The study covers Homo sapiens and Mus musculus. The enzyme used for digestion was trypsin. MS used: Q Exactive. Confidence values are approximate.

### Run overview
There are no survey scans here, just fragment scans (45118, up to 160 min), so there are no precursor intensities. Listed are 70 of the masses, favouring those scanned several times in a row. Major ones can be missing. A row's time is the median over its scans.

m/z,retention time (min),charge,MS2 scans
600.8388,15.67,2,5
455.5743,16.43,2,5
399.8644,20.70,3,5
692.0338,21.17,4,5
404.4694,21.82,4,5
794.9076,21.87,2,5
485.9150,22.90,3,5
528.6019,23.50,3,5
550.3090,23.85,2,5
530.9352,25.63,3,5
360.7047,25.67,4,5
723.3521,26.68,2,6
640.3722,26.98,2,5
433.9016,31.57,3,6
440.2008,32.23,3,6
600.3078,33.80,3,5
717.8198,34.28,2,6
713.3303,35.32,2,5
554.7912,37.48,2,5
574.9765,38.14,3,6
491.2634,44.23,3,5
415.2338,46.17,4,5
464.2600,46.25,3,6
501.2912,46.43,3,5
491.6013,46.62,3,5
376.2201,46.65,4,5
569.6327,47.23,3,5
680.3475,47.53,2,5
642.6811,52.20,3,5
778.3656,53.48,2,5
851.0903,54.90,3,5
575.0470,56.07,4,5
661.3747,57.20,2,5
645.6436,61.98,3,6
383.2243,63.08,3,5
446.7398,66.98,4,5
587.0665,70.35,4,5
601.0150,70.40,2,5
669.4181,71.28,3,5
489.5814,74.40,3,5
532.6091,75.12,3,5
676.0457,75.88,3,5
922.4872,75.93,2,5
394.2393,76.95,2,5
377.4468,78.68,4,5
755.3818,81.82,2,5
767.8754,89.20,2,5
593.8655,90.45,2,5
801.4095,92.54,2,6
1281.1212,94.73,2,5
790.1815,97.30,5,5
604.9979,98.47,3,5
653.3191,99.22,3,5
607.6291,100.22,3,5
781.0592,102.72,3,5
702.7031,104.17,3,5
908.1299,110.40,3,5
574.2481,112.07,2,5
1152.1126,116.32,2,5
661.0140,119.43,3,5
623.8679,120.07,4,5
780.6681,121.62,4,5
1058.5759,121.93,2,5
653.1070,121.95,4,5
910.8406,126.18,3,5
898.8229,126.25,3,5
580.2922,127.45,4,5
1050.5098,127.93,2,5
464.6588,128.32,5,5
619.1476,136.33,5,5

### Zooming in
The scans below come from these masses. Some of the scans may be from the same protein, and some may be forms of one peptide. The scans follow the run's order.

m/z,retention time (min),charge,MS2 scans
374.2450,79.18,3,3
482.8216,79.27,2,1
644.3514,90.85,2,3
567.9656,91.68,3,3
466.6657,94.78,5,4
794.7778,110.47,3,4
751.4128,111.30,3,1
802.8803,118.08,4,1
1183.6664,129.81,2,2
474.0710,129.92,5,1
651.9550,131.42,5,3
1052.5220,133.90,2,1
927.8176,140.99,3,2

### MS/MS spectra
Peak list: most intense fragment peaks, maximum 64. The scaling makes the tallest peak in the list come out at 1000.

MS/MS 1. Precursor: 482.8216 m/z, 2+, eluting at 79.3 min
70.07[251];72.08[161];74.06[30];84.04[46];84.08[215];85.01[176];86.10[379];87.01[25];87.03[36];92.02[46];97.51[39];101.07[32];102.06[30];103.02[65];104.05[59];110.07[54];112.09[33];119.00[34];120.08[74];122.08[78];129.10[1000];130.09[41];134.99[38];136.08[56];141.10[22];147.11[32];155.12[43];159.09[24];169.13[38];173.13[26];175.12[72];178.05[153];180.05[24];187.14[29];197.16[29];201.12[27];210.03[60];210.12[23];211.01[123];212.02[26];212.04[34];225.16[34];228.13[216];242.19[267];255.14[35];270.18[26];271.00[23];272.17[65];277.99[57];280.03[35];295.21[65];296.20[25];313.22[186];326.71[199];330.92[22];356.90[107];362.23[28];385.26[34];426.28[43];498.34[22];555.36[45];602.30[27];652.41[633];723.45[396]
Fragment matches:
y(1) 175.12
y(2) 272.17
y(3) 385.26
y(4) 498.34
y(5) 555.36
y(6) 652.41
y(6)++ 326.71
y(7) 723.45
y(7)++ 362.23
y(8)++ 426.28
b(2) 242.19
b(3) 313.22
y(2)-NH3 255.14
b(2)-NH3 225.16
b(3)-H2O 295.21
b(3)-NH3 296.20
immonium P 70.07
immonium K-NH3 84.08
immonium L/I 86.10
immonium R-NH3 112.09
Rank 1: LKAPGIIPR
Estimated confidence: 0.90
Alternatives: nothing close

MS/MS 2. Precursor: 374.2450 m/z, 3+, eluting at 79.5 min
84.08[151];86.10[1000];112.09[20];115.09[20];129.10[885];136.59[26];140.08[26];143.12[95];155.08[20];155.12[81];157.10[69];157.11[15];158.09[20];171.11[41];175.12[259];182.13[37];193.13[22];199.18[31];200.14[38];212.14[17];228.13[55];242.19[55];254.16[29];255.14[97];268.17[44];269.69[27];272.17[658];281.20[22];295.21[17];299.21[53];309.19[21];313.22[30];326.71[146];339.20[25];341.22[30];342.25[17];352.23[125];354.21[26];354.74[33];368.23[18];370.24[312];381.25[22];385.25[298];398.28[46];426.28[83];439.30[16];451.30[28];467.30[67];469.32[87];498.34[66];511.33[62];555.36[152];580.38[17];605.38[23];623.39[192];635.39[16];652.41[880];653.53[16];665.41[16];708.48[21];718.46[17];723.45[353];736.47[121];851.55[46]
Relative to scan 1, the neutral mass is about 156.08 Da heavier. Recurring here: that scan's y(2), y(3), y(4), y(5), y(6), y(6)++, y(7) and y(8)++. Moved by the same mass: scan 1's b(2) to 398.28 (b(4) here), b(3) to 469.32 (b(5) here).
Fragment matches:
y(1) 175.12
y(2) 272.17
y(2)++ 136.59
y(3) 385.25
y(3)++ 193.13
y(4) 498.34
y(5) 555.36
y(6) 652.41
y(6)++ 326.71
y(7) 723.45
y(8) 851.55
y(8)++ 426.28
y(10)++ 511.33
b(2) 157.10
b(4) 398.28
b(5) 469.32
b(7) 623.39
b(8) 736.47
y(1)-H2O 157.11
y(1)-NH3 158.09
y(2)-H2O 254.16
y(2)-NH3 255.14
y(3)-NH3 368.23
b(4)-NH3 381.25
b(5)-H2O 451.30
b(7)-H2O 605.38
b(8)-H2O 718.46
a(2) 129.10
a(3) 242.19
internal-GL-CO 143.12
internal-PG 155.08
internal-GL 171.11
internal-KA 200.14
internal-PGI 268.17
internal-GLK 299.21
internal-LKA 313.22
internal-APGI 339.20
internal-KAPG 354.21
internal-GLKA 370.24
immonium K-NH3 84.08
immonium L/I 86.10
immonium R-NH3 112.09
Rank 1: VGLKAPGIIPR
Estimated confidence: 0.99
Alternatives: nothing close

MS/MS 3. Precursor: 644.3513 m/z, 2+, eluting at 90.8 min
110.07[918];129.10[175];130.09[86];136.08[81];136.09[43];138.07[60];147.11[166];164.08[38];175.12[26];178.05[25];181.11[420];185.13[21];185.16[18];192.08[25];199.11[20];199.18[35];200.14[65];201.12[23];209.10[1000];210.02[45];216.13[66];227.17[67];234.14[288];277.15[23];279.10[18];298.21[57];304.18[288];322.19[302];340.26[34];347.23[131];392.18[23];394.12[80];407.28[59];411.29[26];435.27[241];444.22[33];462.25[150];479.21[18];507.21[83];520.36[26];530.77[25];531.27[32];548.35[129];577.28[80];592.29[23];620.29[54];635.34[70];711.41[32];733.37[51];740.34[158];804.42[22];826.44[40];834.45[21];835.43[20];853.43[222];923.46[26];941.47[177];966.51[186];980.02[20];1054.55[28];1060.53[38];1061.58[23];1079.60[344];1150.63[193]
Fragment matches:
y(1) 147.11
y(2) 234.14
y(3) 347.23
y(4) 462.25
y(5) 577.28
y(6) 740.34
y(7) 853.43
y(8) 966.51
y(9) 1079.60
y(10) 1150.63
b(2) 209.10
b(3) 322.19
b(4) 435.27
b(5) 548.35
b(6) 711.41
b(7) 826.44
b(8) 941.47
b(9) 1054.55
y(1)-H2O 129.10
y(1)-NH3 130.09
y(2)-H2O 216.13
y(9)-H2O 1061.58
b(3)-H2O 304.18
b(8)-H2O 923.46
a(2) 181.11
a(4) 407.28
a(5) 520.36
precursor-H2O++ 635.34
internal-AL 185.13
internal-LI-CO 199.18
internal-LS 201.12
internal-LI 227.17
internal-IY 277.15
internal-YD 279.10
internal-ALI 298.21
internal-LII 340.26
internal-IYD 392.18
internal-YDD 394.12
internal-ALII 411.29
internal-IYDD 507.21
immonium H 110.07
immonium Y 136.08
Rank 1: HALIIYDDLSK
Estimated confidence: 0.99
Alternatives: nothing close

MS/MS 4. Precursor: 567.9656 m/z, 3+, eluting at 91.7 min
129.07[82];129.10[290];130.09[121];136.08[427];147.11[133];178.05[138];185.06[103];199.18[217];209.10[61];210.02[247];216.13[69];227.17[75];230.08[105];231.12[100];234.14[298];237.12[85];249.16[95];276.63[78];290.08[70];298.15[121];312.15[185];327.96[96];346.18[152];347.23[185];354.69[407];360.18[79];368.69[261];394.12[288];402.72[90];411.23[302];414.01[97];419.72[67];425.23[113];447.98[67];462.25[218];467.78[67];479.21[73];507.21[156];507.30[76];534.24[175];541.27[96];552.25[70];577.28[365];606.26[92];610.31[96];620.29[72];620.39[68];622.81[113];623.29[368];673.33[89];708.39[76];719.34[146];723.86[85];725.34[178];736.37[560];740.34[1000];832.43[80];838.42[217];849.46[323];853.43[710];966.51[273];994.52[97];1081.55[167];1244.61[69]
Relative to scan 3, the neutral mass is about 414.19 Da heavier. Recurring here: scan 3's y(1), y(2), y(3), y(4), y(5), y(6), y(7) and y(8). Moved by the same mass: scan 3's b(2) to 623.29 (b(6) here), b(3) to 736.37 (b(7) here), b(4) to 849.46 (b(8) here).
Fragment matches:
y(1) 147.11
y(2) 234.14
y(3) 347.23
y(4) 462.25
y(5) 577.28
y(6) 740.34
y(7) 853.43
y(8) 966.51
b(2) 230.08
b(5) 552.25
b(5)++ 276.63
b(6) 623.29
b(6)++ 312.15
b(7) 736.37
b(7)++ 368.69
b(8) 849.46
b(8)++ 425.23
y(1)-H2O 129.10
y(1)-NH3 130.09
y(2)-H2O 216.13
b(5)-H2O 534.24
b(6)-NH3 606.26
b(7)-NH3 719.34
b(7)-NH3++ 360.18
b(8)-NH3 832.43
internal-LI-CO 199.18
internal-HA 209.10
internal-LI 227.17
internal-YDD 394.12
internal-IYDD 507.21
immonium Y 136.08
Rank 1: DNGKHALIIYDDLSK
Estimated confidence: 0.99
Alternatives: nothing close

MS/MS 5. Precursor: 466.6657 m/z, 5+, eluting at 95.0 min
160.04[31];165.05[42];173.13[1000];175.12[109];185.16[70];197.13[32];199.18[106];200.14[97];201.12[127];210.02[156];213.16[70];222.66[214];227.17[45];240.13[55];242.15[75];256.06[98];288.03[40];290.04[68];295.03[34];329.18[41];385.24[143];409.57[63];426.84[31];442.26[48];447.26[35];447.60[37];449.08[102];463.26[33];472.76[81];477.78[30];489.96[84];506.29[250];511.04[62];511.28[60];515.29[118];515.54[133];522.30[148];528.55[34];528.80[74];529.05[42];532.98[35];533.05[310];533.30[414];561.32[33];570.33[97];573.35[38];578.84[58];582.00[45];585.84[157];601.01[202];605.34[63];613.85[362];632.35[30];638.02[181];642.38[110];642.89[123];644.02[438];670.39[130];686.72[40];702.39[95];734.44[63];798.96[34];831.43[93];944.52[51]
Fragment matches:
y(1) 175.12
b(4) 442.26
b(8) 944.52
b(8)++ 472.76
b(10)++ 578.84
b(11)++ 642.89
y(6)-H2O 702.39
b(2)-H2O 240.13
b(5)-NH3 522.30
b(10)-NH3++ 570.33
precursor-NH3^5 463.26
Rank 1: EKLAPLYELVKEVPC[Carbamidomethyl]ASVKR
Estimated confidence: 0.90
Alternatives: nothing close

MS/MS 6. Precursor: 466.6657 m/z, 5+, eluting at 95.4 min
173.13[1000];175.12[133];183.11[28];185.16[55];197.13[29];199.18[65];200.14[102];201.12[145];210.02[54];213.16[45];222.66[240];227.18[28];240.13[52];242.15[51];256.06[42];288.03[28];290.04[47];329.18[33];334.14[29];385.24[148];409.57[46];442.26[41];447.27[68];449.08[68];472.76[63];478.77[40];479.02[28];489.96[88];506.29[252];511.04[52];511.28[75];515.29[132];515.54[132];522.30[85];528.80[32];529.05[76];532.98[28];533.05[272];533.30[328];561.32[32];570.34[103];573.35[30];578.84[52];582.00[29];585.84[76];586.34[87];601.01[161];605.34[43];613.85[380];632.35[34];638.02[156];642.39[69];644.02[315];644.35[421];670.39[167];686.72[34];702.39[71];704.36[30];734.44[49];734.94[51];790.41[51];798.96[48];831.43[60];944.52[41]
Same precursor as scan 5 and at about the same time. The peaks in common include that scan's b(4), b(8), b(8)++, b(10)++ and y(1).
Fragment matches:
y(1) 175.12
b(4) 442.26
b(8) 944.52
b(8)++ 472.76
b(10)++ 578.84
y(6)-H2O 702.39
b(2)-H2O 240.13
b(5)-NH3 522.30
Rank 1: EKLAPLYELVKEVPC[Carbamidomethyl]ASVKR
Estimated confidence: 0.60
Alternatives: nothing close

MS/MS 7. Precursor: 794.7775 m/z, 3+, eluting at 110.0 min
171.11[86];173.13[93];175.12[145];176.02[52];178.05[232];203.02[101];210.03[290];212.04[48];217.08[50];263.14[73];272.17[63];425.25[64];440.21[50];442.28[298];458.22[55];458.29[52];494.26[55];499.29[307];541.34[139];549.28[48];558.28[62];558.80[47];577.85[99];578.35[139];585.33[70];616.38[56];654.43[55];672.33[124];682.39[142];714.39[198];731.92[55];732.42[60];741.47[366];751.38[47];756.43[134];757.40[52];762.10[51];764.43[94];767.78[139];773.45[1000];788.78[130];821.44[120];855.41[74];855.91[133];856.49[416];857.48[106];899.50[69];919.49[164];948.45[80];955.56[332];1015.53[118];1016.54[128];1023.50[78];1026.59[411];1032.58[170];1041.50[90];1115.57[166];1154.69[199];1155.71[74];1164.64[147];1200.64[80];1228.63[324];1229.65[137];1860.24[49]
Fragment matches:
y(1) 175.12
y(4) 442.28
y(5) 541.34
y(6) 654.43
y(7) 741.47
y(8) 856.49
y(9) 955.56
y(10) 1026.59
y(11) 1154.69
y(11)++ 577.85
y(17)++ 899.50
b(5) 585.33
b(6) 682.39
b(10) 1115.57
b(10)++ 558.28
b(11) 1228.63
b(13)++ 714.39
b(15)++ 821.44
y(4)-NH3 425.25
b(9)-NH3 1041.50
b(10)-H2O++ 549.28
b(11)-CH4SO 1164.64
a(2) 173.13
a(11) 1200.64
precursor-CH4SO+++ 773.45
precursor-H2O+++ 788.78
internal-GI 171.11
y(11)++ M+1 578.35
Rank 1: ISVREPM[Oxidation]QTGIKAVDSLVPIGR
Estimated confidence: 0.99
Alternatives: nothing close

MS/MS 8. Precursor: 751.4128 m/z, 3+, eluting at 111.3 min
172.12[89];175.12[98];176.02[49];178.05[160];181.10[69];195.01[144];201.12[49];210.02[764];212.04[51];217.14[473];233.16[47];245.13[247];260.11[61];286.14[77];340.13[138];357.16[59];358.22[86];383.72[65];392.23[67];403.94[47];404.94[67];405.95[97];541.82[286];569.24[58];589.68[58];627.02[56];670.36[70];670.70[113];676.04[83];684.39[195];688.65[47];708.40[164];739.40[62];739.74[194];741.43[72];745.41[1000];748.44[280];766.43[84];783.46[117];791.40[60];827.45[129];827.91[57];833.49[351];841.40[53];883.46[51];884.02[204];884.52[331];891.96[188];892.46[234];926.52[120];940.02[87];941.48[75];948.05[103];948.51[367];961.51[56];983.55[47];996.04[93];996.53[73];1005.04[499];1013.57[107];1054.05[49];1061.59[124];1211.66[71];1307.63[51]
Fragment matches:
y(1) 175.12
y(7) 783.46
y(7)++ 392.23
y(10)++ 541.82
y(13)++ 684.39
y(14)++ 748.44
y(16)++ 833.49
y(17)++ 884.02
y(18)++ 948.05
y(19)++ 1013.57
y(19)+++ 676.04
y(20)+++ 708.40
y(7)-NH3 766.43
y(7)-NH3++ 383.72
y(19)-NH3++ 1005.04
b(3)-H2O 340.13
b(5)-H2O 569.24
precursor-H2O+++ 745.41
internal-AVD 286.14
internal-PMQ 357.16
y(17)++ M+1 884.52
Rank 1: EPMQTGIKAVDSLVPIGRGQR
Estimated confidence: 0.45
Alternatives: EPMQTGLKAVDSLVPIGRGQR - 0.45
Leucine and isoleucine cannot be told apart here.

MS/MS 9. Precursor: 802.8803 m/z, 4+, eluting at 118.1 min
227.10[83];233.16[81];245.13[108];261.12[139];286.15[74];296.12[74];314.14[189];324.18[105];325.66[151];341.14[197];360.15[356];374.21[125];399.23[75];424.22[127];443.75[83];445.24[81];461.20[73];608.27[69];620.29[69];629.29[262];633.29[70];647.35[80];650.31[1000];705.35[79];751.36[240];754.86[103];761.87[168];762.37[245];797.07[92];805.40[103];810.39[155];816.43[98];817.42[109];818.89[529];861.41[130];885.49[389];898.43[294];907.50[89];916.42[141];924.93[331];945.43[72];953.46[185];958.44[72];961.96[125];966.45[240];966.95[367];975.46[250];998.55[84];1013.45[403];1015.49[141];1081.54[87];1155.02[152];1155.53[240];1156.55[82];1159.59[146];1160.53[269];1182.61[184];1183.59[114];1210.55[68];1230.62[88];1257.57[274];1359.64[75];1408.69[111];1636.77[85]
Fragment matches: nothing assigned
Rank 1: no peptide assigned

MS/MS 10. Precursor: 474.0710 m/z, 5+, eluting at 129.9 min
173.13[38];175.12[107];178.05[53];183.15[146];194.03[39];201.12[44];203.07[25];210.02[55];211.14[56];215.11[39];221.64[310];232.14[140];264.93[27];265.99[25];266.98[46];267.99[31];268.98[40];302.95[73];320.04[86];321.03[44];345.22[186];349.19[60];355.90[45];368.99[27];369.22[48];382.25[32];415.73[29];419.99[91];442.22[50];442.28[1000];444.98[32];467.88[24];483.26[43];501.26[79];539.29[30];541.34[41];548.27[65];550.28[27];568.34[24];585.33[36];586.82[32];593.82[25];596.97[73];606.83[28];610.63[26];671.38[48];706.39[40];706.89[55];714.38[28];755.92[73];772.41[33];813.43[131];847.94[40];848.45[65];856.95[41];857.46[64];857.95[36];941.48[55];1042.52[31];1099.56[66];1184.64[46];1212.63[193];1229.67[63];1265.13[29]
Compared with scan 7, this peptide measures about 15.99 Da lighter. The peaks in common include scan 7's b(5), y(1), y(4) and y(5). Shifted by that mass, divided by the ion's charge: scan 7's b(10) to 1099.56, b(10)++ to 550.28, b(11) to 1212.63, b(13)++ to 706.39.
Fragment matches:
y(1) 175.12
y(2) 232.14
y(3) 345.22
y(4) 442.28
y(4)++ 221.64
y(5) 541.34
b(2) 201.12
b(5) 585.33
b(7) 813.43
b(8) 941.48
b(9) 1042.52
b(10) 1099.56
b(10)++ 550.28
b(11) 1212.63
b(11)++ 606.83
b(13)++ 706.39
b(14)++ 755.92
b(16)++ 856.95
y(2)-NH3 215.11
b(16)-H2O++ 847.94
b(16)-NH3++ 848.45
a(2) 173.13
a(11) 1184.64
internal-PI-CO 183.15
internal-DS 203.07
internal-PI 211.14
b(16)++ M+1 857.46
Rank 1: ISVREPMQTGIKAVDSLVPIGR
Estimated confidence: 0.99
Alternatives: nothing close

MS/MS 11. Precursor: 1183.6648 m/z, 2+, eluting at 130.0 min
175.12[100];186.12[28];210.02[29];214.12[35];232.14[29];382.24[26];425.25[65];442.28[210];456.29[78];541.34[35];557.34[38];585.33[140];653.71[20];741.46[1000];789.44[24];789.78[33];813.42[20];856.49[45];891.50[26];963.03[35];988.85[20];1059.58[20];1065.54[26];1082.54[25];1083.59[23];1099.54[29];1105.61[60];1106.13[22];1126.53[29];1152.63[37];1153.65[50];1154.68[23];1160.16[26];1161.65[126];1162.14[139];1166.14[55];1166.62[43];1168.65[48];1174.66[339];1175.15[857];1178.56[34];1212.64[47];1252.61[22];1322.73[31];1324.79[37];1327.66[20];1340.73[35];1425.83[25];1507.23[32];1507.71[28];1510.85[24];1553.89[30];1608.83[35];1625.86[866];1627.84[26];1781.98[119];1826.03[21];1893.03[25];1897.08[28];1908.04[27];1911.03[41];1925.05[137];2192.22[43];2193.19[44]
Same neutral mass as scan 10, in a different charge state and at about the same time. Shared peaks include that scan's b(5), b(7), b(10), b(11), y(1), y(2), y(4) and y(5).
Fragment matches:
y(1) 175.12
y(2) 232.14
y(4) 442.28
y(5) 541.34
y(7) 741.46
y(8) 856.49
y(11) 1154.68
y(13) 1324.79
y(14) 1425.83
y(15) 1553.89
y(17) 1781.98
y(17)++ 891.50
y(18) 1911.03
y(20)++ 1083.59
b(4) 456.29
b(5) 585.33
b(7) 813.42
b(10) 1099.54
b(11) 1212.64
b(12) 1340.73
b(14) 1510.85
b(15) 1625.86
b(18) 1925.05
b(18)++ 963.03
b(21) 2192.22
y(4)-NH3 425.25
y(18)-H2O 1893.03
b(10)-NH3 1082.54
b(12)-H2O 1322.73
b(15)-NH3 1608.83
b(18)-NH3 1908.04
b(20)-NH3++ 1059.58
a(5) 557.34
precursor-H2O++ 1174.66
precursor-NH3++ 1175.15
Rank 1: ISVREPMQTGIKAVDSLVPIGR
Estimated confidence: 0.99
Alternatives: nothing close

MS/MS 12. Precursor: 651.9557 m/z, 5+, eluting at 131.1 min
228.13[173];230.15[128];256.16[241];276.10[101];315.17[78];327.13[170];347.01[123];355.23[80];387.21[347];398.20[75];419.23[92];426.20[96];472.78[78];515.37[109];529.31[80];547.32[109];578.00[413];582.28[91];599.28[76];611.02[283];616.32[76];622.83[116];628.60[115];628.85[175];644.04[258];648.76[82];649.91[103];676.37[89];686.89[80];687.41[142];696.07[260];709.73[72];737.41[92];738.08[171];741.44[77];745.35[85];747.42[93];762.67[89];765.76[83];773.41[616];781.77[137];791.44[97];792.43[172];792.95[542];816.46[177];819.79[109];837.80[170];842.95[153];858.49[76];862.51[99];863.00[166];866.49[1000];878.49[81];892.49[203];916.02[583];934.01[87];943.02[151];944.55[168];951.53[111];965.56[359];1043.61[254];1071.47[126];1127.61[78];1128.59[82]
Fragment matches:
y(4) 515.37
y(6) 687.41
y(7) 816.46
y(8) 944.55
y(8)++ 472.78
y(11)++ 649.91
y(14)++ 792.95
y(15)++ 866.49
y(15)+++ 578.00
y(16)++ 916.02
y(16)+++ 611.02
y(17)++ 965.56
y(17)+++ 644.04
y(19)++ 1043.61
y(19)+++ 696.07
y(23)+++ 837.80
b(3) 276.10
b(6) 616.32
b(7) 745.35
b(10) 1071.47
b(6)-NH3 599.28
internal-LN 228.13
internal-VGV 256.16
internal-SLN 315.17
internal-PDN 327.13
internal-VGVV 355.23
internal-PDNV 426.20
internal-PDNVGV 582.28
Rank 1: GMSLNLEPDNVGVVVFGNDKLIKEGDIVKR
Estimated confidence: 0.90
Alternatives: nothing close

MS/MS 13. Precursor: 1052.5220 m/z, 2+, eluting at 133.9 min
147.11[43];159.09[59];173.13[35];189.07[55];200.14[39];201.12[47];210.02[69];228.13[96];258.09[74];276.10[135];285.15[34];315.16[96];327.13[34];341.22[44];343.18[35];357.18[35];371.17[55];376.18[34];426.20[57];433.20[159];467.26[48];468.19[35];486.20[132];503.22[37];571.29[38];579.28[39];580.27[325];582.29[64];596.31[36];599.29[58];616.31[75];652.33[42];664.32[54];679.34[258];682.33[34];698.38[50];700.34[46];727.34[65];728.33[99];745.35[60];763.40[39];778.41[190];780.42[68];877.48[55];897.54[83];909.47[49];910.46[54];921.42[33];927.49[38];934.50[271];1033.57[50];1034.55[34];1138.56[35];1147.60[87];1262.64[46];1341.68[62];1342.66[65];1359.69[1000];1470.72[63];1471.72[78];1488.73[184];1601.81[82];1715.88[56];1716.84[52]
Compared with scan 12, this peptide measures about 1151.71 Da lighter. The peaks in common include scan 12's b(3), b(6) and b(7).
Fragment matches:
y(1) 147.11
y(3) 376.18
y(4) 433.20
y(5) 580.27
y(6) 679.34
y(7) 778.41
y(8) 877.48
y(9) 934.50
y(10) 1033.57
y(11) 1147.60
y(12) 1262.64
y(13) 1359.69
y(14) 1488.73
y(15) 1601.81
b(2) 189.07
b(3) 276.10
b(5) 503.22
b(6) 616.31
b(7) 745.35
y(13)-H2O 1341.68
y(13)-NH3 1342.66
y(14)-H2O 1470.72
b(3)-H2O 258.09
b(4)-H2O 371.17
b(5)-NH3 486.20
b(6)-NH3 599.29
b(7)-H2O 727.34
b(7)-NH3 728.33
internal-SL-CO 173.13
internal-LN-CO 200.14
internal-SL 201.12
internal-LN 228.13
internal-SLN 315.16
internal-PDN 327.13
internal-LNL 341.22
internal-NLE 357.18
internal-PDNV 426.20
internal-PDNVGV 582.29
y(14)-H2O M+1 1471.72
Rank 1: GMSLNLEPDNVGVVVFGNDK
Estimated confidence: 0.99
Alternatives: nothing close

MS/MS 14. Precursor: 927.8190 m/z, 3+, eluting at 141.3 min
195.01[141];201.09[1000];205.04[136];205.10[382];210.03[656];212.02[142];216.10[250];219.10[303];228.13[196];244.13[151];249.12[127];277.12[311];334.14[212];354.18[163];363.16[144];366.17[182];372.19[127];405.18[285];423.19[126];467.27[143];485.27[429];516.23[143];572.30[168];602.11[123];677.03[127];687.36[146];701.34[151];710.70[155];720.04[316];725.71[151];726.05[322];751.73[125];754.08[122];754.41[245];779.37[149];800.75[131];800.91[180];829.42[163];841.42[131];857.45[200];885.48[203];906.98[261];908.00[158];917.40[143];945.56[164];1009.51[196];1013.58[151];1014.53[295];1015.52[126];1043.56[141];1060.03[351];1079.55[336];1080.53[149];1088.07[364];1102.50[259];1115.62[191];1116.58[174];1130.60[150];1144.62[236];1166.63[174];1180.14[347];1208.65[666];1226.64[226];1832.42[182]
Fragment matches:
y(2) 219.10
y(3) 366.17
y(4) 423.19
b(4) 372.19
b(5) 485.27
b(6) 572.30
b(7) 701.34
b(8) 829.42
b(10)++ 516.23
b(11) 1102.50
b(15)++ 800.91
b(16)++ 857.45
b(17)++ 906.98
b(19)++ 1014.53
b(20)++ 1088.07
b(21)++ 1144.62
b(22)++ 1180.14
b(23)++ 1208.65
y(2)-H2O 201.09
y(4)-H2O 405.18
b(4)-H2O 354.18
b(5)-H2O 467.27
b(20)-NH3++ 1079.55
a(3) 216.10
internal-GF 205.10
internal-FE-CO 249.12
internal-FE 277.12
internal-GFE 334.14
internal-TNF 363.16
Rank 1: ADGKISEQSDAKLKEIVTNFLAGFEA
Estimated confidence: 0.99
Alternatives: nothing close

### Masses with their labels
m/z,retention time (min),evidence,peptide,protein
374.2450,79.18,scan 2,VGLKAPGIIPR,ATP5F1A
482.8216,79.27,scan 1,LKAPGIIPR,ATP5F1A
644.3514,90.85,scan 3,HALIIYDDLSK,ATP5F1A
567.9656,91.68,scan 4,DNGKHALIIYDDLSK,ATP5F1A
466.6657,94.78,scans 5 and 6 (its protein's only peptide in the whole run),EKLAPLYELVKEVPC[Carbamidomethyl]ASVKR,C7 (rests on one peptide)
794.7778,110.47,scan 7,ISVREPM[Oxidation]QTGIKAVDSLVPIGR,ATP5F1A
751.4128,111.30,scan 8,EPMQTGIKAVDSLVPIGRGQR (I or L uncertain),ATP5F1A
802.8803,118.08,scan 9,unknown,-
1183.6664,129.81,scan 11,ISVREPMQTGIKAVDSLVPIGR,ATP5F1A
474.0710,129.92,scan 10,ISVREPMQTGIKAVDSLVPIGR,ATP5F1A
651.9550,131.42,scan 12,GMSLNLEPDNVGVVVFGNDKLIKEGDIVKR,ATP5F1A
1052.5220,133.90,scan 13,GMSLNLEPDNVGVVVFGNDK,ATP5F1A
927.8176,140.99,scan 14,ADGKISEQSDAKLKEIVTNFLAGFEA,ATP5F1A

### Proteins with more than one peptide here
- Scans 1, 2, 3, 4, 7, 8, 10, 11, 12, 13 and 14: 9 peptides of ATP synthase F(1) complex subunit alpha, mitochondrial (ATP5F1A, P25705). These scans cover residues 104-133, 172-207, 302-316 and 528-553 of its 553 residues.